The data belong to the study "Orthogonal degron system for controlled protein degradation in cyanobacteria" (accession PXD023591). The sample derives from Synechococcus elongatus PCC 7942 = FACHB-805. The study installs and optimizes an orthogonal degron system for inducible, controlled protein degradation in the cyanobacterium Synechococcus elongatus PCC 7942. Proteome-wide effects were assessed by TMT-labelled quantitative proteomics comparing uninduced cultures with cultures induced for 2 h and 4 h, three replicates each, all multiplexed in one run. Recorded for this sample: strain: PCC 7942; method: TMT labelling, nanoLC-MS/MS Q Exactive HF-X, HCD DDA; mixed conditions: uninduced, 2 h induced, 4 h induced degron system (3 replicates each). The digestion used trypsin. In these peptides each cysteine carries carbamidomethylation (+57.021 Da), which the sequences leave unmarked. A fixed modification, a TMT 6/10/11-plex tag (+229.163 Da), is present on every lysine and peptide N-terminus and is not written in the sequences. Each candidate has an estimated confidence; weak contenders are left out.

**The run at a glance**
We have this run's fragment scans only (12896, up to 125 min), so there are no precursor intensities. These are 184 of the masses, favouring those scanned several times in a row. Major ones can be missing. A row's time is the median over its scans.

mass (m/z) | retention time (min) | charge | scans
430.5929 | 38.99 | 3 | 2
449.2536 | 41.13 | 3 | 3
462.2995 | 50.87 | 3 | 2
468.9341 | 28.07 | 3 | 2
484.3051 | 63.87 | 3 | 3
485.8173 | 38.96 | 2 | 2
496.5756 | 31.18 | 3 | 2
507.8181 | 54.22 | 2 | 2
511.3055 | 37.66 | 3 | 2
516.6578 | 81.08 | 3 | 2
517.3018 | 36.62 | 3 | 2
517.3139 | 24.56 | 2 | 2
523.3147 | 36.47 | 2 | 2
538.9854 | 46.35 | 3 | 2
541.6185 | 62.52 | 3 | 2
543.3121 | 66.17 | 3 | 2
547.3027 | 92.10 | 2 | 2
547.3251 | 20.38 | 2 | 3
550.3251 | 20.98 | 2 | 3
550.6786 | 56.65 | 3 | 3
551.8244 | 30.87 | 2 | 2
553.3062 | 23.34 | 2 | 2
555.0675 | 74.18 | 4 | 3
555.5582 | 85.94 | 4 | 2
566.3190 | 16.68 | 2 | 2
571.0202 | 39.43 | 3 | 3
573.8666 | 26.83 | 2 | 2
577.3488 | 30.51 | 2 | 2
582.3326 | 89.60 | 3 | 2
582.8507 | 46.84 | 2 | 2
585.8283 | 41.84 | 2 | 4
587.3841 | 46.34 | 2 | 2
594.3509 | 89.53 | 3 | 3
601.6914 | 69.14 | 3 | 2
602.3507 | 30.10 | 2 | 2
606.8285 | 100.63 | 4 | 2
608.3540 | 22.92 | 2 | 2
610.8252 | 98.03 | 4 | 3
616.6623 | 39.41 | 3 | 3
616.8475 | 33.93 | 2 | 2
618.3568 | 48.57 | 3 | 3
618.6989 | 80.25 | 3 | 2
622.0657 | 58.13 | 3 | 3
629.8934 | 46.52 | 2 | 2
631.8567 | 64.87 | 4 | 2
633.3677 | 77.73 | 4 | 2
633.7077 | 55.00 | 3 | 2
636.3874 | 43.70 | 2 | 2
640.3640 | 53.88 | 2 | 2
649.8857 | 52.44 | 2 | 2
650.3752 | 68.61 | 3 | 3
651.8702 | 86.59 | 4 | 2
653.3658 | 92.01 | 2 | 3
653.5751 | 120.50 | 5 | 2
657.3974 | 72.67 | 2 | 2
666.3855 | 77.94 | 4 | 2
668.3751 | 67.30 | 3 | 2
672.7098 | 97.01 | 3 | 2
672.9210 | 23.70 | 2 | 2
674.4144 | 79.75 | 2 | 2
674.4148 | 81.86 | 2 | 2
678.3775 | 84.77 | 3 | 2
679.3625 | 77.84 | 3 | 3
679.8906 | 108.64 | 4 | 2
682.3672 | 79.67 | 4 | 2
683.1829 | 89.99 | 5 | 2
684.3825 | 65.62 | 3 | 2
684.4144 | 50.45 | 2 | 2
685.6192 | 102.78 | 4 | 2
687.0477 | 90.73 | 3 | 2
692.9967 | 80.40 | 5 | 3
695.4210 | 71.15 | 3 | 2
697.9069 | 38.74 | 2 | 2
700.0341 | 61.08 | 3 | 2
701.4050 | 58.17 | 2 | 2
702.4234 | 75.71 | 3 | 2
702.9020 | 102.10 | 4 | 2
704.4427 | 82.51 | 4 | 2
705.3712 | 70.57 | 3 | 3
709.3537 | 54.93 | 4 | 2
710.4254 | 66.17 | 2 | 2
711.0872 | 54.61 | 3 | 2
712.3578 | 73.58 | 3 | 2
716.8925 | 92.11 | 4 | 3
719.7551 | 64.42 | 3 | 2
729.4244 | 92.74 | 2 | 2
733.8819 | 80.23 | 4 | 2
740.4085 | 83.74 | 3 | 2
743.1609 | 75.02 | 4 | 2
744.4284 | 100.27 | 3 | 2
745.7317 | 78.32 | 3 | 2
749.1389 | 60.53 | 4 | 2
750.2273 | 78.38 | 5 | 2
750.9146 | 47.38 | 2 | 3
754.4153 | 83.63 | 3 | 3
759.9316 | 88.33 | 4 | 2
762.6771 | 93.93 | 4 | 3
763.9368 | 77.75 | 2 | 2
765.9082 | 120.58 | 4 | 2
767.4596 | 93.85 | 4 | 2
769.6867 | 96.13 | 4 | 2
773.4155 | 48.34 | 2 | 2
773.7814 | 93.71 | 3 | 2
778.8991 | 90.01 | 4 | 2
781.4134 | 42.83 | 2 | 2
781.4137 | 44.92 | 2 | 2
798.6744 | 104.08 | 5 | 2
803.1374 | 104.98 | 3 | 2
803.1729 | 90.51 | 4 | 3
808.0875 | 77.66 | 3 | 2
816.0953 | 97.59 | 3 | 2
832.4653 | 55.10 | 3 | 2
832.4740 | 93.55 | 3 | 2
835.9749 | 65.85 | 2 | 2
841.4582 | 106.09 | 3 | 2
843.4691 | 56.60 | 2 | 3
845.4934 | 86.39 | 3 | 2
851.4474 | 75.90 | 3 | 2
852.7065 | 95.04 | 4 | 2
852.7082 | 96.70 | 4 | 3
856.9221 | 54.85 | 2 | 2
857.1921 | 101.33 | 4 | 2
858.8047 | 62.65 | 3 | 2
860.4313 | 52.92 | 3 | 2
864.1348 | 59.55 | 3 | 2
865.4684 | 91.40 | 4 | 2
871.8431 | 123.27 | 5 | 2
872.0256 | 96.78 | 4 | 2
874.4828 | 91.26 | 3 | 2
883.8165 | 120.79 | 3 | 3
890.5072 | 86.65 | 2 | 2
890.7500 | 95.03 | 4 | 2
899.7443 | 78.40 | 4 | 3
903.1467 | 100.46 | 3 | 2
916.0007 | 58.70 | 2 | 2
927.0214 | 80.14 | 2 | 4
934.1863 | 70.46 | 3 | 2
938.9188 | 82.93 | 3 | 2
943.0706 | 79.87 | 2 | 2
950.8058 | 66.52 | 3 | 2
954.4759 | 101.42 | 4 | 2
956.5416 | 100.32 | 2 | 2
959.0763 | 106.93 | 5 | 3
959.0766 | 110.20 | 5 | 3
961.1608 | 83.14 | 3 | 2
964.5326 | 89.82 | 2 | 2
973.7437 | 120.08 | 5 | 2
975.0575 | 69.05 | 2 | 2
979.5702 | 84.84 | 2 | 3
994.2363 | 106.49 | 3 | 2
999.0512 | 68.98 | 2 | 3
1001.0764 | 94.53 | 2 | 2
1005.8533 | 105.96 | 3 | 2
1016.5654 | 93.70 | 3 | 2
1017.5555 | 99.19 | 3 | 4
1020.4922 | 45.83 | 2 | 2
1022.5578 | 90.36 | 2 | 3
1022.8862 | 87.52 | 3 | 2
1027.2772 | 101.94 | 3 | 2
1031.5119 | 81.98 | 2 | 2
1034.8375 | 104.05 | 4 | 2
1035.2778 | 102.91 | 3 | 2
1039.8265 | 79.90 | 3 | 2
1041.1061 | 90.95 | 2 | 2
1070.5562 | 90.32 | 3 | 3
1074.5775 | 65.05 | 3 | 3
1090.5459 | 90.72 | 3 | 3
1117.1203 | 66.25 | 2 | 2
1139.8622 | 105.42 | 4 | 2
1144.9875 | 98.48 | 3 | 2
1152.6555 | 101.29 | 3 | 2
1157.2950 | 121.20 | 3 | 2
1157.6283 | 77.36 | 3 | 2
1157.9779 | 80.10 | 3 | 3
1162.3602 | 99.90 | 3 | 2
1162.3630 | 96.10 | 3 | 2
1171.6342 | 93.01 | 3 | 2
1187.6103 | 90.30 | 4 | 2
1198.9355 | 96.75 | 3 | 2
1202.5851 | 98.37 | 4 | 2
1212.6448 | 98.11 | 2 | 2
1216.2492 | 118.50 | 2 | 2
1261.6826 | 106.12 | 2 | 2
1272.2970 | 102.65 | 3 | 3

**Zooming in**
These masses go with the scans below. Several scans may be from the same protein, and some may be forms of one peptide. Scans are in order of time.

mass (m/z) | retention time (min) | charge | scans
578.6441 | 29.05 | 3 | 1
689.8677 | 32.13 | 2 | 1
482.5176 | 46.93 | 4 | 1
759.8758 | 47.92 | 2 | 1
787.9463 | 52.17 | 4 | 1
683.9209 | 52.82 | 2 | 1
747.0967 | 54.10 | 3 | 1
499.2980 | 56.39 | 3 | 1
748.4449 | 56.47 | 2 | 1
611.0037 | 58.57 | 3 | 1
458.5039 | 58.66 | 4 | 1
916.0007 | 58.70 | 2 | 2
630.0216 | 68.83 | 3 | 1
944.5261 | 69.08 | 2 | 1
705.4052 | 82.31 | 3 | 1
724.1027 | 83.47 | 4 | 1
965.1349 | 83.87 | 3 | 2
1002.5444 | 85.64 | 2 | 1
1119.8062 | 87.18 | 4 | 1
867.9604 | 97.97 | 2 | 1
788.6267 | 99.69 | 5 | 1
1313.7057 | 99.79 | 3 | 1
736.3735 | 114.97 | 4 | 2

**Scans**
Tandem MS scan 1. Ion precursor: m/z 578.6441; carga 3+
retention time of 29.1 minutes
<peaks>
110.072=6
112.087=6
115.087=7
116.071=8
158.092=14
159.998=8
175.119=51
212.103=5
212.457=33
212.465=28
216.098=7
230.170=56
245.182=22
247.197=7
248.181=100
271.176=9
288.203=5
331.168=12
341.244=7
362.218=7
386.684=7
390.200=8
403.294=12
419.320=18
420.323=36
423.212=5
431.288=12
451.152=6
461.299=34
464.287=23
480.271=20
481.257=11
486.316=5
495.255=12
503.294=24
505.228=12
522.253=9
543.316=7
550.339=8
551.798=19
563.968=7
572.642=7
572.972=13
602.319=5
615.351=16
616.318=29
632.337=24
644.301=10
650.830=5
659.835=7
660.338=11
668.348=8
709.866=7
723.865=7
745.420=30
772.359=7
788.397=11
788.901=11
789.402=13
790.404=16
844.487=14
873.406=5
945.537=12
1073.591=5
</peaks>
Candidate sequences:
#1 CDRQTVLESQLR (very strong, 99%)
From: Phycobilisome rod-core linker polypeptide (Synpcc7942_2030, Q31LK9)
Peak identities:
m/z 230.170: intact tag
m/z 175.119: y(1)
m/z 745.420: y(6)
m/z 616.318: b(8)²⁺
m/z 632.337: y(5)
m/z 503.294: y(4)
m/z 551.798: b(7)²⁺
m/z 615.351: y(10)²⁺
m/z 844.487: y(7)
m/z 158.092: y(1)-NH3
m/z 572.972: precursor-NH3³⁺
m/z 331.168: b(3)²⁺
m/z 505.228: b(2)
m/z 945.537: y(8)
m/z 495.255: b(6)²⁺
m/z 660.338: b(9)²⁺ isotope
m/z 644.301: b(3)-NH3
m/z 271.176: y(2)-NH3
m/z 390.200: b(1)
m/z 723.865: b(10)²⁺
m/z 659.835: b(9)²⁺
m/z 386.684: b(4)-NH3²⁺
m/z 572.642: precursor-H2O³⁺
m/z 772.359: b(4)-NH3
m/z 112.087: R-NH3 immonium
m/z 288.203: y(2)
m/z 650.830: b(9)-H2O²⁺
m/z 873.406: b(5)-NH3
m/z 1073.591: y(9)

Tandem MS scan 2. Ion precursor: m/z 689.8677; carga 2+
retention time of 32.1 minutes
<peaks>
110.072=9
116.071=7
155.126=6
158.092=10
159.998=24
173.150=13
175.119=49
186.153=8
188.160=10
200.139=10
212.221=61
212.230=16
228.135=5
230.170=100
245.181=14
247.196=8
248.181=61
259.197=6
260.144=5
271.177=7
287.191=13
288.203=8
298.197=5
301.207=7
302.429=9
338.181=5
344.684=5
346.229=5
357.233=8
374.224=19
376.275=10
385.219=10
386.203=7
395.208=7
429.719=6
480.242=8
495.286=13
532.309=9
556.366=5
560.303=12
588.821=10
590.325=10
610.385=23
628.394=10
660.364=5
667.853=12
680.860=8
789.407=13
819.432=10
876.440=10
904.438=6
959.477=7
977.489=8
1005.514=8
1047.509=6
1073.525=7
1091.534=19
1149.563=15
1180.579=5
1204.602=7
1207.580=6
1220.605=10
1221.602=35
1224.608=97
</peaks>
Candidate sequences:
#1 GSWQTSTNIR (very strong, 99%)
From: ADP-ribosylglycohydrolase-like (Synpcc7942_1562, Q31MX7)
Peak identities:
m/z 230.170: intact tag
m/z 175.119: y(1)
m/z 1091.534: b(8)
m/z 374.224: b(2)
m/z 287.191: b(1)
m/z 789.407: b(5)
m/z 560.303: b(3)
m/z 158.092: y(1)-NH3
m/z 385.219: y(3)-NH3
m/z 876.440: b(6)
m/z 590.325: y(5)
m/z 819.432: y(7)
m/z 532.309: a(3)
m/z 977.489: b(7)
m/z 680.860: precursor-H2O²⁺
m/z 288.203: y(2)
m/z 1005.514: y(8)
m/z 959.477: b(7)-H2O
m/z 1073.525: b(8)-H2O
m/z 271.177: y(2)-NH3
m/z 259.197: a(1)
m/z 346.229: a(2)

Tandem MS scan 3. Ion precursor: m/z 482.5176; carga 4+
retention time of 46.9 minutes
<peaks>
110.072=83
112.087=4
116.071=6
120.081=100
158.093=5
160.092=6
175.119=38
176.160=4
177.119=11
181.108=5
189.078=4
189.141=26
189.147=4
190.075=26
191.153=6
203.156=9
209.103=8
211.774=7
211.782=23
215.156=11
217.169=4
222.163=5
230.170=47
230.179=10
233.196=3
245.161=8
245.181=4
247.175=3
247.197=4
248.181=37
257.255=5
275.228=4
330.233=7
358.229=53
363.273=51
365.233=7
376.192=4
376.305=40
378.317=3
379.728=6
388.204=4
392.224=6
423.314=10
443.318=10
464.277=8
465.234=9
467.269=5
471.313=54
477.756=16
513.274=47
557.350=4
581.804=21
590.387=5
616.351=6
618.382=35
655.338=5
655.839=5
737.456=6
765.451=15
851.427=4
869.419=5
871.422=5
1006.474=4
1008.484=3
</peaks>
Candidate sequences:
#1 QIFFHAFKCDR (very strong, 99%)
From: Phycobilisome rod-core linker polypeptide (Synpcc7942_2030, Q31LK9)
Peak identities:
m/z 120.081: F immonium
m/z 110.072: H immonium
m/z 471.313: b(2)
m/z 358.229: b(1)
m/z 230.170: intact tag
m/z 513.274: y(6)²⁺
m/z 175.119: y(1)
m/z 618.382: b(3)
m/z 581.804: y(7)²⁺
m/z 477.756: y(5)²⁺
m/z 765.451: b(4)
m/z 443.318: a(2)
m/z 209.103: internal HA
m/z 330.233: a(1)
m/z 737.456: a(4)
m/z 655.839: y(8)²⁺ isotope
m/z 655.338: y(8)²⁺
m/z 590.387: a(3)
m/z 181.108: internal HA-CO
m/z 158.093: y(1)-NH3
m/z 388.204: y(7)³⁺
m/z 112.087: R-NH3 immonium

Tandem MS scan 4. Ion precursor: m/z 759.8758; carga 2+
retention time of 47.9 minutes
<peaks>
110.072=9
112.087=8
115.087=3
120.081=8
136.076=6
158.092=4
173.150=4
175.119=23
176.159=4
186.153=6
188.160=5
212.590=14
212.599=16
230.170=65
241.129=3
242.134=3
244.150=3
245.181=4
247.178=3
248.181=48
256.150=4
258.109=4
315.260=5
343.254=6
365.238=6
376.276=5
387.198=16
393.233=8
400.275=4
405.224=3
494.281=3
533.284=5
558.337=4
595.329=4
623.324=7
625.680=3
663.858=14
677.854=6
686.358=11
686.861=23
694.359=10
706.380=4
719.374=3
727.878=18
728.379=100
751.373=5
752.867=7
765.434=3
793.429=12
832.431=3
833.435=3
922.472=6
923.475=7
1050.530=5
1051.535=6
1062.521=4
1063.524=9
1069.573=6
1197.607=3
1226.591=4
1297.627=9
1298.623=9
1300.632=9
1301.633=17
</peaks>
Candidate sequences:
#1 YTEAVEQFRM(+15.99) (strong, 90%)
From: Carboxysome shell protein CcmK2 (ccmK2, Q03511)
Peak identities:
m/z 230.170: intact tag
m/z 727.878: precursor-CH4SO²⁺
m/z 793.429: b(5)
m/z 694.359: b(4)
m/z 120.081: F immonium
m/z 393.233: b(1)
m/z 112.087: R-NH3 immonium
m/z 623.324: b(3)
m/z 923.475: b(6) isotope
m/z 136.076: Y immonium
m/z 922.472: b(6)
m/z 1051.535: b(7) isotope
m/z 365.238: a(1)
m/z 533.284: y(4)-CH4SO
m/z 1050.530: b(7)
m/z 1062.521: y(9)-CH4SO
m/z 595.329: a(3)
m/z 765.434: a(5)
m/z 832.431: y(7)-CH4SO
m/z 405.224: y(3)-CH4SO
m/z 1197.607: b(8)
m/z 494.281: b(2)

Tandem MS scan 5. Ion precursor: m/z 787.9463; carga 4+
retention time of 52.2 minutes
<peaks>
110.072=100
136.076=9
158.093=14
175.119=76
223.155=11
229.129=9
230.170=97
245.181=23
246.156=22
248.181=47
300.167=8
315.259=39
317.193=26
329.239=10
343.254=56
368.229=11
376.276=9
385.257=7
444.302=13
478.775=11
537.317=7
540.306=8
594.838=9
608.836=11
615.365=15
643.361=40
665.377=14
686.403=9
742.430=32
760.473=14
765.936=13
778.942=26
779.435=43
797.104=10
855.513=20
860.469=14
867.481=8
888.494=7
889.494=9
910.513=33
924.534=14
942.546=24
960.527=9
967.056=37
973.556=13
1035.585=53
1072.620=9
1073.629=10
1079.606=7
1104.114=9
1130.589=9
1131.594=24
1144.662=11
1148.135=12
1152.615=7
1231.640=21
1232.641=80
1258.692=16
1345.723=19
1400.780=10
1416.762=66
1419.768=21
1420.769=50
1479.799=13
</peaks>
Candidate sequences:
#1 VAGGEVLSHHIIARPHENLEYVLPIR (strong, 90%)
From: Carboxysome shell protein CcmK2 (ccmK2, Q03511)
Peak identities:
m/z 110.072: H immonium
m/z 230.170: intact tag
m/z 175.119: y(1)
m/z 1035.585: y(17)²⁺
m/z 643.361: b(5)
m/z 967.056: y(16)²⁺
m/z 910.513: y(15)²⁺
m/z 742.430: b(6)
m/z 942.546: b(8)
m/z 855.513: b(7)
m/z 615.365: a(5)
m/z 158.093: y(1)-NH3
m/z 665.377: b(11)²⁺
m/z 924.534: b(8)-H2O
m/z 760.473: y(6)
m/z 1479.799: y(12)
m/z 368.229: y(3)-NH3
m/z 608.836: b(10)²⁺
m/z 329.239: b(1)
m/z 797.104: b(20)³⁺
m/z 136.076: Y immonium
m/z 1104.114: y(18)²⁺
m/z 540.306: b(9)²⁺
m/z 1079.606: b(9)
m/z 385.257: y(3)

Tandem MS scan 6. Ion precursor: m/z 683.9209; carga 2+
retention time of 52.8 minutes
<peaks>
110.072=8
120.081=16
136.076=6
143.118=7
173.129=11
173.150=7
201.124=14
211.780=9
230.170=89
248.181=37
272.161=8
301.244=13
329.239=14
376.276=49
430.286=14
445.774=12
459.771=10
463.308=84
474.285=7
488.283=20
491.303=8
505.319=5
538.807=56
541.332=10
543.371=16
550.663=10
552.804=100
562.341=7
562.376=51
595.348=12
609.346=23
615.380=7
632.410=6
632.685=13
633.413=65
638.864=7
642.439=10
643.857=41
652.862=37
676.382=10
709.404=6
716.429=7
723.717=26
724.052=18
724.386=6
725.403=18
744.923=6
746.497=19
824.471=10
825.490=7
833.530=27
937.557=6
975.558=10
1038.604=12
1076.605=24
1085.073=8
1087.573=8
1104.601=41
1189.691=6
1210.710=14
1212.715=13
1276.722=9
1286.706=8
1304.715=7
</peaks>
Candidate sequences:
#1 VTLVGYEK (very strong, 99%)
From: Carboxysome shell protein CcmK2 (ccmK2, Q03511)
Peak identities:
m/z 230.170: intact tag
m/z 376.276: y(1)
m/z 725.403: y(4)
m/z 543.371: b(3)
m/z 329.239: b(1)
m/z 430.286: b(2)
m/z 301.244: a(1)
m/z 1038.604: y(7)
m/z 642.439: b(4)
m/z 824.471: y(5)
m/z 937.557: y(6)
m/z 136.076: Y immonium
m/z 505.319: y(2)
Probably co-isolated: RFVTGQGEISLAVSK [z=3] - y(2) 463.308, y(3) 562.376, b(3) 632.410, y(4) 633.413, y(5) 746.497, y(6) 833.530, b(7) 975.558, b(8) 1104.601, b(10) 1304.715

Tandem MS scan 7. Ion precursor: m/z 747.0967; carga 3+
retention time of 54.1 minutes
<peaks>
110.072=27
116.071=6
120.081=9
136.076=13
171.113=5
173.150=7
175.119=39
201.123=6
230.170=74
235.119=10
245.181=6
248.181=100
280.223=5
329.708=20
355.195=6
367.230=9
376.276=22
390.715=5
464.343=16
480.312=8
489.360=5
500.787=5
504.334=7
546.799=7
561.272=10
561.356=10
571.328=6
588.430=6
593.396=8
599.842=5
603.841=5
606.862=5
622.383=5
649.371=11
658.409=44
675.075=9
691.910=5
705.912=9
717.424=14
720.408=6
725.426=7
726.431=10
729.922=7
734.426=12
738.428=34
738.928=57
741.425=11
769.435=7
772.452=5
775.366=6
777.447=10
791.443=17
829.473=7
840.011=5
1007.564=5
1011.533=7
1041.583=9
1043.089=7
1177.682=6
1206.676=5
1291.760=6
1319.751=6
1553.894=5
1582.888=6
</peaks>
Candidate sequences:
#1 SEDRPTLLVGLGNPGQK (very strong, 99%)
From: Peptidyl-tRNA hydrolase (pth, Q31RR0)
Peak identities:
m/z 230.170: intact tag
m/z 658.409: y(4)
m/z 376.276: y(1)
m/z 329.708: y(4)²⁺
m/z 791.443: b(13)²⁺
m/z 734.426: b(12)²⁺
m/z 649.371: b(10)²⁺
m/z 741.425: precursor-NH3³⁺
m/z 561.356: y(3)
m/z 561.272: b(3)
m/z 705.912: b(11)²⁺
m/z 829.473: y(6)
m/z 1011.533: b(7)-NH3
m/z 504.334: y(2)
m/z 571.328: b(8)²⁺
m/z 772.452: y(5)
m/z 840.011: y(14)²⁺

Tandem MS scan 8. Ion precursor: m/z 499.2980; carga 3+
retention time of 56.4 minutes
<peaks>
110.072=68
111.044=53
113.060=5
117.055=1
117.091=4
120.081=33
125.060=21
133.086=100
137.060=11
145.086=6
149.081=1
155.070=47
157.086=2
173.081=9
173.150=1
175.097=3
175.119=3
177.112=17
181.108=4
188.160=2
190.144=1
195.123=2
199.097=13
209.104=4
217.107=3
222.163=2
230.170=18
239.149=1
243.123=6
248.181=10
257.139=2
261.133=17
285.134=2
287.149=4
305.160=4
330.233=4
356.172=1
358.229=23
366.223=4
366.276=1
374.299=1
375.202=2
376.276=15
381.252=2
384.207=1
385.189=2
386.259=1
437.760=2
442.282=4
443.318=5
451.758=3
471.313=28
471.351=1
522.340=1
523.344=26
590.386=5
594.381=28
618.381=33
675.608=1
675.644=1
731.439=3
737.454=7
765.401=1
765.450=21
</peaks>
Against scan 3, the neutral mass is about 431.17 Da lighter. Recurring here: scan 3's b(1), b(2), b(3) and b(4). Moved by the same mass, divided by the ion's charge: that scan's y(7)²⁺ to 366.223 (y(4)²⁺ here).
Candidate sequences:
#1 QIFFHAFK (very strong, 99%)
From: Phycobilisome rod-core linker polypeptide (Synpcc7942_2030, Q31LK9)
Peak identities:
m/z 110.072: H immonium
m/z 618.381: b(3)
m/z 120.081: F immonium
m/z 594.381: y(3)
m/z 471.313: b(2)
m/z 523.344: y(2)
m/z 358.229: b(1)
m/z 765.450: b(4)
m/z 230.170: intact tag
m/z 376.276: y(1)
m/z 737.454: a(4)
m/z 443.318: a(2)
m/z 590.386: a(3)
m/z 209.104: internal HA
m/z 366.223: y(4)²⁺
m/z 181.108: internal HA-CO
m/z 330.233: a(1)
m/z 451.758: b(5)²⁺
m/z 731.439: y(4)
m/z 257.139: internal FH-CO
m/z 285.134: internal FH
m/z 356.172: internal FHA

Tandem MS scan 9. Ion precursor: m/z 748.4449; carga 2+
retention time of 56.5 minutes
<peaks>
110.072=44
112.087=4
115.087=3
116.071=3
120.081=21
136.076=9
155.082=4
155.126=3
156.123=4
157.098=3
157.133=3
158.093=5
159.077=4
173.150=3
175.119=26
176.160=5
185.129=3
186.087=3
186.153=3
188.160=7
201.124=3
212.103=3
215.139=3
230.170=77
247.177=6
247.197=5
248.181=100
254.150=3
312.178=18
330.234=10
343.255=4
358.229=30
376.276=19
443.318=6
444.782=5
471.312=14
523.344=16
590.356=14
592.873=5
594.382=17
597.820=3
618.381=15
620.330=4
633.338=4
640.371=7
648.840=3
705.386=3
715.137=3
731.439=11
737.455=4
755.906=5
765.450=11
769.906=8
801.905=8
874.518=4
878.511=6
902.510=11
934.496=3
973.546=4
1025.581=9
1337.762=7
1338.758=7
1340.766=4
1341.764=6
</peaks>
Same neutral mass as scan 8, in a different charge state and at about the same time. Shared peaks include scan 8's b(1), b(2), b(3), b(4), y(1), y(2), y(3) and y(4).
Candidate sequences:
#1 QIFFHAFK (very strong, 99%)
From: Phycobilisome rod-core linker polypeptide (Synpcc7942_2030, Q31LK9)
Peak identities:
m/z 230.170: intact tag
m/z 110.072: H immonium
m/z 358.229: b(1)
m/z 120.081: F immonium
m/z 376.276: y(1)
m/z 594.382: y(3)
m/z 523.344: y(2)
m/z 618.381: b(3)
m/z 471.312: b(2)
m/z 902.510: b(5)
m/z 765.450: b(4)
m/z 731.439: y(4)
m/z 330.234: a(1)
m/z 1025.581: y(6)
m/z 878.511: y(5)
m/z 443.318: a(2)
m/z 973.546: b(6)
m/z 737.455: a(4)
m/z 874.518: a(5)

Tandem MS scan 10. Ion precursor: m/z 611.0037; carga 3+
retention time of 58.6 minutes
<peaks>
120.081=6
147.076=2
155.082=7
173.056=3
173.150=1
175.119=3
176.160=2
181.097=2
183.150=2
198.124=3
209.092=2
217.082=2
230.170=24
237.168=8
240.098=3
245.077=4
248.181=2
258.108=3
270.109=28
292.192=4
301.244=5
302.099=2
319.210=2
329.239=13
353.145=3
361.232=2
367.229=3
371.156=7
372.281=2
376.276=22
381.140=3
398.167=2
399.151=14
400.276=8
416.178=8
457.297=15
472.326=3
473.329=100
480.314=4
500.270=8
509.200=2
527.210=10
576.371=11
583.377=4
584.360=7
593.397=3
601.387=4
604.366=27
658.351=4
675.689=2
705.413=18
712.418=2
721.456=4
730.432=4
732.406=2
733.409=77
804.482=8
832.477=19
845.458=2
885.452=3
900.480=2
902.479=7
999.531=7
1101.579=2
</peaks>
Candidate sequences:
#1 VAGFEVPGDEQPK (very strong, 99%)
From: Phycobilisome rod-core linker polypeptide (Synpcc7942_2030, Q31LK9)
Peak identities:
m/z 473.329: y(2)
m/z 733.409: b(5)
m/z 270.109: internal PGD
m/z 604.366: b(4)
m/z 230.170: intact tag
m/z 376.276: y(1)
m/z 832.477: b(6)
m/z 705.413: a(5)
m/z 457.297: b(3)
m/z 399.151: internal PGDE
m/z 329.239: b(1)
m/z 576.371: a(4)
m/z 527.210: internal PGDEQ
m/z 804.482: a(6)
m/z 500.270: y(7)²⁺
m/z 400.276: b(2)
m/z 237.168: y(2)²⁺
m/z 999.531: y(7)
m/z 584.360: y(3)-NH3
m/z 902.479: y(6)
m/z 155.082: internal PG
m/z 120.081: F immonium
m/z 301.244: a(1)
m/z 601.387: y(3)
m/z 730.432: y(4)
m/z 583.377: y(3)-H2O
m/z 245.077: internal DE
m/z 258.108: internal EQ
m/z 885.452: y(6)-NH3
m/z 173.056: internal GD
m/z 240.098: internal EQ-H2O
m/z 302.099: internal GDE
m/z 1101.579: b(9)
m/z 712.418: y(4)-H2O
m/z 845.458: y(5)
m/z 217.082: internal DE-CO
m/z 372.281: a(2)

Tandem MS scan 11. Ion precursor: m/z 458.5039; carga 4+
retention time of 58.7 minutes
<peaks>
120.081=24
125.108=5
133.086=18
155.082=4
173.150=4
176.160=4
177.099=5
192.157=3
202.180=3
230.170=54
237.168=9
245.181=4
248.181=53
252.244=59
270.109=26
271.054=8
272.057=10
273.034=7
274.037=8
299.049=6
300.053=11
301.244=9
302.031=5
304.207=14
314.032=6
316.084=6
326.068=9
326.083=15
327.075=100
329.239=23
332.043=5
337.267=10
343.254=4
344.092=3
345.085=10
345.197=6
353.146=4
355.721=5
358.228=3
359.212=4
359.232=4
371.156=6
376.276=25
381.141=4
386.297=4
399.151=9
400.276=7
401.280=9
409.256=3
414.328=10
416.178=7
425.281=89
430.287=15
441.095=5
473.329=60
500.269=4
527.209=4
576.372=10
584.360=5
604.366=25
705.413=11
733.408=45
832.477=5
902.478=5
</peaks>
Same neutral mass as scan 10, at another charge and at about the same time. Recurring here: scan 10's b(4), b(5), b(6), y(1), y(2), y(2)²⁺, y(6) and y(7)²⁺.
Candidate sequences:
#1 VAGFEVPGDEQPK (very strong, 99%)
From: Phycobilisome rod-core linker polypeptide (Synpcc7942_2030, Q31LK9)
Peak identities:
m/z 473.329: y(2)
m/z 230.170: intact tag
m/z 733.408: b(5)
m/z 270.109: internal PGD
m/z 604.366: b(4)
m/z 376.276: y(1)
m/z 120.081: F immonium
m/z 329.239: b(1)
m/z 705.413: a(5)
m/z 576.372: a(4)
m/z 301.244: a(1)
m/z 399.151: internal PGDE
m/z 237.168: y(2)²⁺
m/z 400.276: b(2)
m/z 902.478: y(6)
m/z 832.477: b(6)
m/z 584.360: y(3)-NH3
m/z 500.269: y(7)²⁺
m/z 527.209: internal PGDEQ

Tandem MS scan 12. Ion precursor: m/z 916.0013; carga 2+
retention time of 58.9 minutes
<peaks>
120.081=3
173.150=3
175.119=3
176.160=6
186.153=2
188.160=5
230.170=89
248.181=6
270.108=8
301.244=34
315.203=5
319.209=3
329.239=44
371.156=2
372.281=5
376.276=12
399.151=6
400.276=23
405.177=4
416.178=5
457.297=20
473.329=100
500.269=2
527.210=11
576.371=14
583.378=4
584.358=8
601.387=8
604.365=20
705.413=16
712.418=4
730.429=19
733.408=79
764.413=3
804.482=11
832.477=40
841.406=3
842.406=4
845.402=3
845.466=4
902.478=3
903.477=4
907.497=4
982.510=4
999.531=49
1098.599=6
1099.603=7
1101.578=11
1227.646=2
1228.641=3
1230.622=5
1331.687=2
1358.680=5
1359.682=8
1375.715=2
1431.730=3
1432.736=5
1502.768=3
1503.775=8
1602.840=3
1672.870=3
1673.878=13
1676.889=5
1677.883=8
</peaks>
Same neutral mass as scan 10, at another charge and at about the same time. Shared peaks include scan 10's b(9), y(1), y(2), y(3), y(4), y(6), y(7) and y(7)²⁺.
Candidate sequences:
#1 VAGFEVPGDEQPK (very strong, 99%)
From: Phycobilisome rod-core linker polypeptide (Synpcc7942_2030, Q31LK9)
Peak identities:
m/z 473.329: y(2)
m/z 230.170: intact tag
m/z 733.408: b(5)
m/z 999.531: y(7)
m/z 329.239: b(1)
m/z 832.477: b(6)
m/z 301.244: a(1)
m/z 400.276: b(2)
m/z 457.297: b(3)
m/z 604.365: b(4)
m/z 730.429: y(4)
m/z 705.413: a(5)
m/z 576.371: a(4)
m/z 376.276: y(1)
m/z 804.482: a(6)
m/z 1101.578: b(9)
m/z 527.210: internal PGDEQ
m/z 601.387: y(3)
m/z 270.108: internal PGD
m/z 1359.682: b(11) isotope
m/z 584.358: y(3)-NH3
m/z 1099.603: y(8) isotope
m/z 1098.599: y(8)
m/z 399.151: internal PGDE
m/z 1230.622: b(10)
m/z 1358.680: b(11)
m/z 372.281: a(2)
m/z 907.497: precursor-NH3²⁺
m/z 712.418: y(4)-H2O
m/z 982.510: y(7)-NH3
m/z 405.177: internal AGFE
m/z 583.378: y(3)-H2O
m/z 1502.768: y(12)
m/z 120.081: F immonium
m/z 902.478: y(6)
m/z 1431.730: y(11)
m/z 1228.641: y(9) isotope
m/z 1227.646: y(9)
m/z 500.269: y(7)²⁺

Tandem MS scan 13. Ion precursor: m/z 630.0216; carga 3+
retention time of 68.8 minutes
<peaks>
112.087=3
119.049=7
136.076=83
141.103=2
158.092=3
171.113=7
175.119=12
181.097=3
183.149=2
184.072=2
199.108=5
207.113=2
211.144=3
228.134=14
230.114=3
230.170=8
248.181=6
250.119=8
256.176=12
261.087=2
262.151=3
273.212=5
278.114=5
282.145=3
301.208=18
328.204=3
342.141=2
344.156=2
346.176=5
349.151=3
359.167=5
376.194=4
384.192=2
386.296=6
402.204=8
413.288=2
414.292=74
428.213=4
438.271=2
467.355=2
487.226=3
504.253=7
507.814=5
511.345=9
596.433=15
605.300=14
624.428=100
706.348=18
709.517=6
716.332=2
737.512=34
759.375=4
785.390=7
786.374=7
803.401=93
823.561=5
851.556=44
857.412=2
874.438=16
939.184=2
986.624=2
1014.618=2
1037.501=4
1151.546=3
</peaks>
Candidate sequences:
#1 ALPLLNYAPTTQNSR (very strong, 99%)
From: Phycobilisome rod-core linker polypeptide (Synpcc7942_2030, Q31LK9)
Peak identities:
m/z 624.428: b(4)
m/z 803.401: y(7)
m/z 136.076: Y immonium
m/z 414.292: b(2)
m/z 851.556: b(6)
m/z 737.512: b(5)
m/z 706.348: y(6)
m/z 301.208: b(1)
m/z 874.438: y(8)
m/z 596.433: a(4)
m/z 605.300: y(5)
m/z 228.134: internal LN
m/z 175.119: y(1)
m/z 511.345: b(3)
m/z 402.204: y(7)²⁺
m/z 230.170: intact tag
m/z 250.119: internal NY-CO
m/z 171.113: internal PT-CO
m/z 785.390: y(7)-H2O
m/z 786.374: y(7)-NH3
m/z 504.253: y(4)
m/z 709.517: a(5)
m/z 386.296: a(2)
m/z 359.167: y(3)-NH3
m/z 278.114: internal NY
m/z 273.212: a(1)
m/z 823.561: a(6)
m/z 199.108: internal PT
m/z 428.213: internal PTTQ
m/z 376.194: y(3)
m/z 1037.501: y(9)
m/z 181.097: internal PT-H2O
m/z 230.114: internal TQ
m/z 158.092: y(1)-NH3
m/z 349.151: internal NYA
m/z 262.151: y(2)
m/z 211.144: internal LP
m/z 112.087: R-NH3 immonium
m/z 487.226: y(4)-NH3
m/z 1151.546: y(10)
m/z 438.271: internal PLLN
m/z 1014.618: b(7)
m/z 344.156: internal TQN
m/z 183.149: internal LP-CO
m/z 857.412: y(8)-NH3
m/z 986.624: a(7)

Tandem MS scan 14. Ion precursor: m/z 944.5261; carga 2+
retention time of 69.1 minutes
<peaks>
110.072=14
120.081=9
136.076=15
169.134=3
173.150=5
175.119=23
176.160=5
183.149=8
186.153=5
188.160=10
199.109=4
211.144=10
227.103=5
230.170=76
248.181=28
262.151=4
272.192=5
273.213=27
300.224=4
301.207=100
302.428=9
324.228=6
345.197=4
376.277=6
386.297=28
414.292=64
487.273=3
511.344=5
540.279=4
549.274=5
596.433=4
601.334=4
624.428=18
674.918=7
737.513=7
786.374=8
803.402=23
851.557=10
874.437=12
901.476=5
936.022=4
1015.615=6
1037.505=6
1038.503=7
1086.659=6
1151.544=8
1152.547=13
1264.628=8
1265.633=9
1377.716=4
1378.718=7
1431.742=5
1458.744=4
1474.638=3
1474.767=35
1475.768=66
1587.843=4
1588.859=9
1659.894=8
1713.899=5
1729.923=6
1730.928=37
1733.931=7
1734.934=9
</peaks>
Same neutral mass as scan 13, in a different charge state and at about the same time. Shared peaks include that scan's b(5), b(6), y(1), y(2), y(7), y(8), y(9) and y(10).
Candidate sequences:
#1 ALPLLNYAPTTQNSR (very strong, 99%)
From: Phycobilisome rod-core linker polypeptide (Synpcc7942_2030, Q31LK9)
Peak identities:
m/z 301.207: b(1)
m/z 230.170: intact tag
m/z 414.292: b(2)
m/z 1474.767: y(13)
m/z 386.297: a(2)
m/z 273.213: a(1)
m/z 803.402: y(7)
m/z 175.119: y(1)
m/z 624.428: b(4)
m/z 136.076: Y immonium
m/z 874.437: y(8)
m/z 211.144: internal LP
m/z 851.557: b(6)
m/z 1265.633: y(11) isotope
m/z 1151.544: y(10)
m/z 1264.628: y(11)
m/z 786.374: y(7)-NH3
m/z 183.149: internal LP-CO
m/z 1038.503: y(9) isotope
m/z 737.513: b(5)
m/z 1037.505: y(9)
m/z 324.228: internal LPL
m/z 511.344: b(3)
m/z 1587.843: y(14)
m/z 596.433: a(4)
m/z 262.151: y(2)
m/z 1377.716: y(12)
m/z 936.022: precursor-NH3²⁺
m/z 601.334: internal PLLNY
m/z 199.109: internal PT

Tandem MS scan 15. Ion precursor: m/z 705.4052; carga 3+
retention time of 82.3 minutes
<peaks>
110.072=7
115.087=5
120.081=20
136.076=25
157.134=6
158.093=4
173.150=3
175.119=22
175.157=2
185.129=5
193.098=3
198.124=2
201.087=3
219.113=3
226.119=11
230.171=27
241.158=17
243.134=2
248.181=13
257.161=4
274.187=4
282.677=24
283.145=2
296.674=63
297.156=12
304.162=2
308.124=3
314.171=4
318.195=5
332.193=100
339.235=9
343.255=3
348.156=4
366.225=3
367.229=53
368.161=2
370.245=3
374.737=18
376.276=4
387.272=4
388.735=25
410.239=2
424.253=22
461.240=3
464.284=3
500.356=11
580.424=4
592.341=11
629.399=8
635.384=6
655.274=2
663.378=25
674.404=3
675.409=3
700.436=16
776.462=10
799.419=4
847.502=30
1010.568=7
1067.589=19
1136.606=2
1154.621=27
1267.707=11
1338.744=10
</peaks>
Candidate sequences:
#1 HPQAIALSGYFAELLVR (very strong, 99%)
From: ADP-ribosylglycohydrolase-like (Synpcc7942_1562, Q31MX7)
Peak identities:
m/z 332.193: b(4)²⁺
m/z 296.674: b(3)²⁺
m/z 367.229: b(1)
m/z 847.502: b(6)
m/z 230.171: intact tag
m/z 1154.621: y(10)
m/z 136.076: Y immonium
m/z 388.735: b(5)²⁺
m/z 663.378: b(4)
m/z 175.119: y(1)
m/z 424.253: b(6)²⁺
m/z 120.081: F immonium
m/z 1067.589: y(9)
m/z 700.436: y(6)
m/z 297.156: internal PQA
m/z 500.356: y(4)
m/z 592.341: b(3)
m/z 226.119: internal PQ
m/z 1267.707: b(10)
m/z 776.462: b(5)
m/z 1338.744: y(12)
m/z 339.235: a(1)
m/z 629.399: y(5)
m/z 1010.568: y(8)
m/z 110.072: H immonium
m/z 157.134: internal AI-CO
m/z 635.384: a(4)
m/z 185.129: internal AI
m/z 387.272: y(3)
m/z 348.156: internal FAE
m/z 257.161: y(2)-NH3
m/z 274.187: y(2)
m/z 314.171: internal AEL
m/z 158.093: y(1)-NH3
m/z 799.419: b(13)-NH3²⁺
m/z 308.124: internal SGY
m/z 219.113: internal FA
m/z 464.284: b(2)
m/z 201.087: internal AE
m/z 370.245: y(3)-NH3
m/z 461.240: internal FAEL
m/z 410.239: internal PQAI
m/z 368.161: internal GYF
m/z 198.124: internal PQ-CO
m/z 243.134: internal EL
m/z 1136.606: y(10)-H2O

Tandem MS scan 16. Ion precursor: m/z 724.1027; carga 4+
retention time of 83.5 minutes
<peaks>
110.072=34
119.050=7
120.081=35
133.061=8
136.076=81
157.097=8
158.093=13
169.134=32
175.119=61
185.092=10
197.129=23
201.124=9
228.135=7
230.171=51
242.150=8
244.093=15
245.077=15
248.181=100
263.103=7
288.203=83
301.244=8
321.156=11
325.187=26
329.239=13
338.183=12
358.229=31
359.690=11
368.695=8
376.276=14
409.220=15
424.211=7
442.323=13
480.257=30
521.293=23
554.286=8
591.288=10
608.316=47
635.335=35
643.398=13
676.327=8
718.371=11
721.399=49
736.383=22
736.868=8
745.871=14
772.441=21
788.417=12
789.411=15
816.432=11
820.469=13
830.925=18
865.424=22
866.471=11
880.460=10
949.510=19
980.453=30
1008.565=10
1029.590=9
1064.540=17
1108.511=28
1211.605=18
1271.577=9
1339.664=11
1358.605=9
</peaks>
Candidate sequences:
#1 QYNTEDQYSPVQFDEVIQAAYR (very strong, 99%)
From: Phycobilisome rod-core linker polypeptide (Synpcc7942_2030, Q31LK9)
Peak identities:
m/z 136.076: Y immonium
m/z 175.119: y(1)
m/z 230.171: intact tag
m/z 721.399: y(6)
m/z 608.316: y(5)
m/z 635.335: b(3)
m/z 120.081: F immonium
m/z 169.134: internal PV-CO
m/z 358.229: b(1)
m/z 480.257: y(4)
m/z 980.453: b(6)
m/z 1108.511: b(7)
m/z 325.187: internal PVQ
m/z 521.293: b(2)
m/z 197.129: internal PV
m/z 736.383: b(4)
m/z 865.424: b(5)
m/z 949.510: y(8)
m/z 1211.605: y(10)
m/z 1064.540: y(9)
m/z 409.220: y(3)
m/z 245.077: internal ED
m/z 244.093: internal DQ
m/z 820.469: y(7)
m/z 158.093: y(1)-NH3
m/z 338.183: y(2)
m/z 321.156: y(2)-NH3
m/z 718.371: b(4)-H2O
m/z 1339.664: y(11)
m/z 185.092: internal SP
m/z 591.288: y(5)-NH3
m/z 1358.605: b(9)
m/z 1271.577: b(8)
m/z 242.150: internal IQ
m/z 157.097: internal SP-CO
m/z 228.135: internal VQ
m/z 263.103: internal FD

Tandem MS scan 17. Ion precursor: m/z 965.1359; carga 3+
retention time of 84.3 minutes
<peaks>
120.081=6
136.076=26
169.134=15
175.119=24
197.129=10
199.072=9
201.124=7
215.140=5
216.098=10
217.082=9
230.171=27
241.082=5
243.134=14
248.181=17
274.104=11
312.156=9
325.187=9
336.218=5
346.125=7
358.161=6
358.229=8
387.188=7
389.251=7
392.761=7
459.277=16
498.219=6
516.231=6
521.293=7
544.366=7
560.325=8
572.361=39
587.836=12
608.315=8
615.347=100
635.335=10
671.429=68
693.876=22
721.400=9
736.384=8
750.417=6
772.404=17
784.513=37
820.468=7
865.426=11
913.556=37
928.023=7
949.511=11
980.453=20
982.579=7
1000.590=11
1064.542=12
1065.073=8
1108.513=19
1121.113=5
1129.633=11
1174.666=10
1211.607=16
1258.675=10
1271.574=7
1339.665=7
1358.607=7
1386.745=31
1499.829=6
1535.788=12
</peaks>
The same neutral mass as scan 16, in a different charge state. Recurring here: scan 16's y(1), y(5), y(6), y(7), y(8), y(9), y(10) and y(11).
Candidate sequences:
#1 QYNTEDQYSPVQFDEVIQAAYR (very strong, 99%)
From: Phycobilisome rod-core linker polypeptide (Synpcc7942_2030, Q31LK9)
Peak identities:
m/z 230.171: intact tag
m/z 136.076: Y immonium
m/z 175.119: y(1)
m/z 980.453: b(6)
m/z 1108.513: b(7)
m/z 1211.607: y(10)
m/z 1064.542: y(9)
m/z 1535.788: y(13)
m/z 865.426: b(5)
m/z 949.511: y(8)
m/z 635.335: b(3)
m/z 325.187: internal PVQ
m/z 721.400: y(6)
m/z 608.315: y(5)
m/z 736.384: b(4)
m/z 358.229: b(1)
m/z 1358.607: b(9)
m/z 1339.665: y(11)
m/z 1271.574: b(8)
m/z 820.468: y(7)
m/z 521.293: b(2)
m/z 346.125: internal TED
m/z 120.081: F immonium

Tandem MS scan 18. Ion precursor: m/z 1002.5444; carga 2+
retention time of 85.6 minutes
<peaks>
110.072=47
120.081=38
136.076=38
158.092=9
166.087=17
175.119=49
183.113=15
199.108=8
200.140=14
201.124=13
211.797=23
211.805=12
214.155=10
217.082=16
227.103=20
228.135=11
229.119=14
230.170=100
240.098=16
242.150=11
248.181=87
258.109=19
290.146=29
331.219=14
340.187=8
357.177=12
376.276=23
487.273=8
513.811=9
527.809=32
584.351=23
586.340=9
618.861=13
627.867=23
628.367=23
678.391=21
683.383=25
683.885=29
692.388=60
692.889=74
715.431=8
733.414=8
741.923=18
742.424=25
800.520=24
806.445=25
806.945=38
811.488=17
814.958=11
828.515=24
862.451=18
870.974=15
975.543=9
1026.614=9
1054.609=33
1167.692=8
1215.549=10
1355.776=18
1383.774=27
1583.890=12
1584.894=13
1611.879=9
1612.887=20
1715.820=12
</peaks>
Candidate sequences:
#1 LRESIPEISEVEQVF (very strong, 99%)
From: NifU-like protein (sek0020, Q8GMR8)
Peak identities:
m/z 230.170: intact tag
m/z 692.889: b(10)²⁺ isotope
m/z 692.388: b(10)²⁺
m/z 806.945: b(12)²⁺ isotope
m/z 120.081: F immonium
m/z 1054.609: b(7)
m/z 527.809: b(7)²⁺
m/z 683.885: b(10)-H2O²⁺ isotope
m/z 1383.774: b(10)
m/z 806.445: b(12)²⁺
m/z 742.424: b(11)²⁺ isotope
m/z 683.383: b(10)-H2O²⁺
m/z 800.520: a(5)
m/z 828.515: b(5)
m/z 628.367: b(9)²⁺ isotope
m/z 627.867: b(9)²⁺
m/z 584.351: b(8)²⁺
m/z 741.923: b(11)²⁺
m/z 1355.776: a(10)
m/z 811.488: b(5)-NH3
m/z 166.087: y(1)
m/z 1584.894: a(12) isotope
m/z 618.861: b(9)-H2O²⁺
m/z 357.177: internal VEQ
m/z 1583.890: a(12)
m/z 1611.879: b(12)
m/z 1026.614: a(7)
m/z 733.414: b(11)-NH3²⁺
m/z 715.431: b(4)
m/z 340.187: internal IPE
m/z 1167.692: b(8)

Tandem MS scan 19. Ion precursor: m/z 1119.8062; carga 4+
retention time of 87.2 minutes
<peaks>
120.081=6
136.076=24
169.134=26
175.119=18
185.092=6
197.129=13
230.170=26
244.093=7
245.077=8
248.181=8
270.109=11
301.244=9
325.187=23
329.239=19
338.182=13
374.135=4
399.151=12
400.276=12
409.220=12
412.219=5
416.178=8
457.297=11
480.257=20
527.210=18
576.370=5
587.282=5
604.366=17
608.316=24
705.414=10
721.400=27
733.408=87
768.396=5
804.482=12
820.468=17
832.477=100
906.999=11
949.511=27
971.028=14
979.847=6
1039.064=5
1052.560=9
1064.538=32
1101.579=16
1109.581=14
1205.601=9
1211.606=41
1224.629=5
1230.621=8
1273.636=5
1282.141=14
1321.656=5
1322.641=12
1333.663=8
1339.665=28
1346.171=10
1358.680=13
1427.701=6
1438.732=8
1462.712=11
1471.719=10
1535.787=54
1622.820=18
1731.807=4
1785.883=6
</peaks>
Relative to scan 17, the neutral mass is about 1582.81 Da heavier. Recurring here: scan 17's y(5), y(6), y(7), y(8), y(9), y(10), y(11) and y(13).
Candidate sequences:
#1 VAGFEVPGDEQPKQYNTEDQYSPVQFDEVIQAAYR (very strong, 99%)
From: Phycobilisome rod-core linker polypeptide (Synpcc7942_2030, Q31LK9)
Peak identities:
m/z 832.477: b(6)
m/z 733.408: b(5)
m/z 1535.787: y(13)
m/z 1211.606: y(10)
m/z 1064.538: y(9)
m/z 1339.665: y(11)
m/z 721.400: y(6)
m/z 949.511: y(8)
m/z 169.134: internal VP-CO
m/z 230.170: intact tag
m/z 608.316: y(5)
m/z 136.076: Y immonium
m/z 325.187: internal PVQ
m/z 480.257: y(4)
m/z 329.239: b(1)
m/z 1622.820: y(14)
m/z 175.119: y(1)
m/z 527.210: internal PGDEQ
m/z 604.366: b(4)
m/z 820.468: y(7)
m/z 1101.579: b(9)
m/z 971.028: b(14)²⁺
m/z 1109.581: b(16)²⁺
m/z 1282.141: b(19)²⁺
m/z 338.182: y(2)
m/z 1358.680: b(11)
m/z 197.129: internal VP
m/z 400.276: b(2)
m/z 399.151: internal PGDE
m/z 409.220: y(3)
m/z 1322.641: y(11)-NH3
m/z 804.482: a(6)
m/z 457.297: b(3)
m/z 270.109: internal PGD
m/z 1462.712: b(22)-NH3²⁺
m/z 906.999: b(13)²⁺
m/z 1346.171: b(20)²⁺
m/z 705.414: a(5)
m/z 1052.560: b(15)²⁺
m/z 301.244: a(1)
m/z 1438.732: y(12)
m/z 245.077: internal DE
m/z 1230.621: b(10)
m/z 244.093: internal DQ
m/z 185.092: internal SP
m/z 1785.883: y(15)
m/z 1427.701: b(21)²⁺
m/z 120.081: F immonium
m/z 587.282: internal PVQFD
m/z 1224.629: b(18)²⁺
m/z 768.396: y(13)²⁺
m/z 1321.656: y(11)-H2O
m/z 1273.636: b(19)-NH3²⁺
m/z 412.219: internal SPVQ
m/z 576.370: a(4)

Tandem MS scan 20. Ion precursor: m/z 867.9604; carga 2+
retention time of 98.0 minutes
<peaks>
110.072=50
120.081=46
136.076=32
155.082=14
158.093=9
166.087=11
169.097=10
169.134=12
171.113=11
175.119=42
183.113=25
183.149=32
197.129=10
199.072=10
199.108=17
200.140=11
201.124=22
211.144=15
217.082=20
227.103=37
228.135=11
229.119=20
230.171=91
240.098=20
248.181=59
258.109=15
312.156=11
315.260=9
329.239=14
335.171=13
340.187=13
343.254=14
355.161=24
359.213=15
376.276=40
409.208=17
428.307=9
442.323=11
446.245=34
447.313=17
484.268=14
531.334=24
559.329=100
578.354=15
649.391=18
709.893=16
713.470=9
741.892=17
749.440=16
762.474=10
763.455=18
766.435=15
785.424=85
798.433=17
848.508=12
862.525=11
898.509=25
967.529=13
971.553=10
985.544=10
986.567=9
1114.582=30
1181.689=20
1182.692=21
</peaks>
Relative to scan 18, the neutral mass is about 269.17 Da lighter. Recurring here: that scan's y(1). Moved by the same mass: that scan's b(7) to 785.424 (b(5) here), b(8) to 898.509 (b(6) here), b(10) to 1114.582 (b(8) here).
Candidate sequences:
#1 ESIPEISEVEQVF (very strong, 99%)
From: NifU-like protein (sek0020, Q8GMR8)
Peak identities:
m/z 559.329: b(3)
m/z 230.171: intact tag
m/z 785.424: b(5)
m/z 120.081: F immonium
m/z 446.245: b(2)
m/z 1114.582: b(8)
m/z 898.509: b(6)
m/z 531.334: a(3)
m/z 359.213: b(1)
m/z 340.187: internal IPE
m/z 967.529: b(7)-H2O
m/z 166.087: y(1)
m/z 985.544: b(7)

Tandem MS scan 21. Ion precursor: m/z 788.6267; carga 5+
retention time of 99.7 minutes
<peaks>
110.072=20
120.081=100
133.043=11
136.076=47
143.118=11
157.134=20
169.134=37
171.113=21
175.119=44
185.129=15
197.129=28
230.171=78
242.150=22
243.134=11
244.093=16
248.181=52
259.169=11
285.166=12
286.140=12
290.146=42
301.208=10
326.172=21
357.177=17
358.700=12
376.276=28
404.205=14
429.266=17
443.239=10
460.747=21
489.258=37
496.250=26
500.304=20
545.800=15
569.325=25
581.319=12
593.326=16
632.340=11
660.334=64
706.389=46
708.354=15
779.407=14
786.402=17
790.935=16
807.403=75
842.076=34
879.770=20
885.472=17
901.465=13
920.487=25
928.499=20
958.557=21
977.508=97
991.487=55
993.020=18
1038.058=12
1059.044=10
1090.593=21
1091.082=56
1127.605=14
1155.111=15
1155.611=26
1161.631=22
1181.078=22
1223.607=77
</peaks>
Candidate sequences:
#1 AQACFLGLAIGDALGAPVEFQKPGSFEPITGYR (very strong, 99%)
From: ADP-ribosylglycohydrolase-like (Synpcc7942_1562, Q31MX7)
Peak identities:
m/z 120.081: F immonium
m/z 977.508: b(7)
m/z 230.171: intact tag
m/z 1223.607: y(11)
m/z 807.403: b(5)
m/z 660.334: b(4)
m/z 1091.082: y(17)²⁺
m/z 136.076: Y immonium
m/z 706.389: y(6)
m/z 175.119: y(1)
m/z 169.134: internal PV-CO
m/z 197.129: internal PV
m/z 1155.611: y(19)²⁺ isotope
m/z 496.250: y(4)
m/z 920.487: b(6)
m/z 1161.631: b(9)
m/z 242.150: internal GLA
m/z 326.172: internal PVE
m/z 958.557: internal PVEFQK
m/z 171.113: internal LG
m/z 1090.593: b(8)
m/z 928.499: y(14)²⁺
m/z 500.304: b(3)
m/z 157.134: internal LA-CO
m/z 993.020: y(15)²⁺
m/z 429.266: b(2)
m/z 357.177: internal AIGD
m/z 244.093: internal GDA
m/z 790.935: y(12)²⁺
m/z 185.129: internal LA
m/z 1155.111: y(19)²⁺
m/z 779.407: a(5)
m/z 286.140: internal IGD
m/z 133.043: C(cam) immonium
m/z 143.118: internal LG-CO
m/z 632.340: a(4)
m/z 301.208: b(1)

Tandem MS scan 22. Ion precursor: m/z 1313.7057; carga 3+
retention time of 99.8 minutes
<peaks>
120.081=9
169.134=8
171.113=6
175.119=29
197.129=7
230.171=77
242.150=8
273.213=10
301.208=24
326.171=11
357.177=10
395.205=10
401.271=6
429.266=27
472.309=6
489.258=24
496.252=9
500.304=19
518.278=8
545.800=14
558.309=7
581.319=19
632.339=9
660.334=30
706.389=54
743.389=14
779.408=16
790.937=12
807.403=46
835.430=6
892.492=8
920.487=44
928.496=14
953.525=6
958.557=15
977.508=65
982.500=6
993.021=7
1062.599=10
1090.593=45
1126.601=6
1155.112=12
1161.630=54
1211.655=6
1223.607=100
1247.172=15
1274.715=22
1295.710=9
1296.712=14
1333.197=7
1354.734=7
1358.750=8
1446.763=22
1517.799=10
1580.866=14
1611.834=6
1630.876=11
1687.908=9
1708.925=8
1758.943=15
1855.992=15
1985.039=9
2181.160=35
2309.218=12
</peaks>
The same neutral mass as scan 21, at another charge and at about the same time. The peaks in common include scan 21's y(1), y(4), y(6), y(11), y(12)²⁺, y(14)²⁺, y(15)²⁺ and y(19)²⁺.
Candidate sequences:
#1 AQACFLGLAIGDALGAPVEFQKPGSFEPITGYR (very strong, 99%)
From: ADP-ribosylglycohydrolase-like (Synpcc7942_1562, Q31MX7)
Peak identities:
m/z 1223.607: y(11)
m/z 230.171: intact tag
m/z 977.508: b(7)
m/z 1161.630: b(9)
m/z 706.389: y(6)
m/z 807.403: b(5)
m/z 1090.593: b(8)
m/z 920.487: b(6)
m/z 2181.160: y(17)
m/z 660.334: b(4)
m/z 175.119: y(1)
m/z 429.266: b(2)
m/z 301.208: b(1)
m/z 1274.715: b(10)
m/z 1446.763: b(12)
m/z 500.304: b(3)
m/z 779.408: a(5)
m/z 1247.172: y(21)²⁺
m/z 958.557: internal PVEFQK
m/z 1855.992: b(17)
m/z 1758.943: b(16)
m/z 928.496: y(14)²⁺
m/z 1580.866: y(12)
m/z 2309.218: y(19)
m/z 790.937: y(12)²⁺
m/z 1155.112: y(19)²⁺
m/z 1630.876: b(14)
m/z 326.171: internal PVE
m/z 1062.599: a(8)
m/z 273.213: a(1)
m/z 1517.799: b(13)
m/z 357.177: internal AIGD
m/z 395.205: y(3)
m/z 632.339: a(4)
m/z 1687.908: b(15)
m/z 120.081: F immonium
m/z 496.252: y(4)
m/z 1985.039: y(15)
m/z 892.492: a(6)
m/z 1358.750: b(22)²⁺
m/z 169.134: internal PV-CO
m/z 1708.925: y(13)
m/z 242.150: internal GLA
m/z 197.129: internal PV
m/z 993.021: y(15)²⁺
m/z 1333.197: y(23)²⁺
m/z 835.430: y(7)
m/z 472.309: a(3)
m/z 1126.601: y(18)²⁺
m/z 1211.655: y(20)²⁺
m/z 982.500: y(8)
m/z 401.271: a(2)
m/z 171.113: internal LG

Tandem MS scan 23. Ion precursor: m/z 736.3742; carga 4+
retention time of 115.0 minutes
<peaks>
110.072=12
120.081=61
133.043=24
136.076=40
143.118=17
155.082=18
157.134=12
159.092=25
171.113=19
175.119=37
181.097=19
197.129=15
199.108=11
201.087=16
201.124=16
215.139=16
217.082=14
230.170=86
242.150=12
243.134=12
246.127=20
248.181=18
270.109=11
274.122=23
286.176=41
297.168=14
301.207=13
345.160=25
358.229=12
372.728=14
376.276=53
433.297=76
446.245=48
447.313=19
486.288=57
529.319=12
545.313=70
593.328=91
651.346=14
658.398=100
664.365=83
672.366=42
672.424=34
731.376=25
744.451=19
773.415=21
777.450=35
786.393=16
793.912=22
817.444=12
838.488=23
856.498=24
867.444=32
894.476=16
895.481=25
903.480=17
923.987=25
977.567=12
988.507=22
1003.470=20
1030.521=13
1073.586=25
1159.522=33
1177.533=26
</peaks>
Candidate sequences:
#1 AGQWTDDSSMALCLAESLLACGK (strong, 90%)
From: ADP-ribosylglycohydrolase-like (Synpcc7942_1562, Q31MX7)
Peak identities:
m/z 593.328: y(3)
m/z 230.170: intact tag
m/z 664.365: y(4)
m/z 433.297: y(2)
m/z 486.288: b(3)
m/z 376.276: y(1)
m/z 672.366: b(4)
m/z 777.450: y(5)
m/z 1159.522: b(9)-H2O
m/z 1177.533: b(9)
m/z 345.160: internal ALC
m/z 159.092: W immonium
m/z 133.043: C(cam) immonium
m/z 773.415: b(5)
m/z 1003.470: b(7)
m/z 297.168: y(3)²⁺
m/z 301.207: b(1)
m/z 977.567: y(7)
m/z 358.229: b(2)

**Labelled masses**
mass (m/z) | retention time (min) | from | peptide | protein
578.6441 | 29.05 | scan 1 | CDRQTVLESQLR | Phycobilisome rod-core linker polypeptide (Q31LK9)
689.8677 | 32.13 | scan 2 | GSWQTSTNIR | ADP-ribosylglycohydrolase-like (Q31MX7)
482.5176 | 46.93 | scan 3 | QIFFHAFKCDR | Phycobilisome rod-core linker polypeptide (Q31LK9)
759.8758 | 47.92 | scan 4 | YTEAVEQFRM(+15.99) | ccmK2
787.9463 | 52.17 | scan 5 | VAGGEVLSHHIIARPHENLEYVLPIR | ccmK2
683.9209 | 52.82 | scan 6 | VTLVGYEK | ccmK2
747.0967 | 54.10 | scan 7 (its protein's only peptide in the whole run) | SEDRPTLLVGLGNPGQK | pth (rests on one peptide)
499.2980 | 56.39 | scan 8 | QIFFHAFK | Phycobilisome rod-core linker polypeptide (Q31LK9)
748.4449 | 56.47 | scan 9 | QIFFHAFK | Phycobilisome rod-core linker polypeptide (Q31LK9)
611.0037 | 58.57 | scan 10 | VAGFEVPGDEQPK | Phycobilisome rod-core linker polypeptide (Q31LK9)
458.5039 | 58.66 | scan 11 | VAGFEVPGDEQPK | Phycobilisome rod-core linker polypeptide (Q31LK9)
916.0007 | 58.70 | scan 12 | VAGFEVPGDEQPK | Phycobilisome rod-core linker polypeptide (Q31LK9)
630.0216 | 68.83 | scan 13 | ALPLLNYAPTTQNSR | Phycobilisome rod-core linker polypeptide (Q31LK9)
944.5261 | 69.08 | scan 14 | ALPLLNYAPTTQNSR | Phycobilisome rod-core linker polypeptide (Q31LK9)
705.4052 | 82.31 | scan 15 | HPQAIALSGYFAELLVR | ADP-ribosylglycohydrolase-like (Q31MX7)
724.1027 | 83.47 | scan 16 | QYNTEDQYSPVQFDEVIQAAYR | Phycobilisome rod-core linker polypeptide (Q31LK9)
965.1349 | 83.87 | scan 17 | QYNTEDQYSPVQFDEVIQAAYR | Phycobilisome rod-core linker polypeptide (Q31LK9)
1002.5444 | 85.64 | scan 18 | LRESIPEISEVEQVF | NifU-like protein (Q8GMR8)
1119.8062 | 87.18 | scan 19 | VAGFEVPGDEQPKQYNTEDQYSPVQFDEVIQAAYR | Phycobilisome rod-core linker polypeptide (Q31LK9)
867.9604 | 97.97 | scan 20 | ESIPEISEVEQVF | NifU-like protein (Q8GMR8)
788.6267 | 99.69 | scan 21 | AQACFLGLAIGDALGAPVEFQKPGSFEPITGYR | ADP-ribosylglycohydrolase-like (Q31MX7)
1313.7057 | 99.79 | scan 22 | AQACFLGLAIGDALGAPVEFQKPGSFEPITGYR | ADP-ribosylglycohydrolase-like (Q31MX7)
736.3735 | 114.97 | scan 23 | AGQWTDDSSMALCLAESLLACGK | ADP-ribosylglycohydrolase-like (Q31MX7)

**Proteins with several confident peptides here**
- Scans 1, 3, 8, 9, 10, 11, 12, 13, 14, 16, 17 and 19: 7 peptides of Phycobilisome rod-core linker polypeptide (Synpcc7942_2030, Q31LK9). These scans cover residues 2-71 of its 250 residues.
- Scans 2, 15, 21, 22 and 23: 4 peptides of ADP-ribosylglycohydrolase-like (Synpcc7942_1562, Q31MX7). These scans cover residues 10-42, 51-73, 162-178 and 207-216 of its 298 residues.
- Scans 4, 5 and 6: 3 peptides of Carboxysome shell protein CcmK2 (ccmK2, Q03511). These scans cover residues 29-36 and 67-102 of its 102 residues.
- Scans 18 and 20: 2 peptides of NifU-like protein (sek0020, Q8GMR8). These scans cover residues 67-81 of its 81 residues.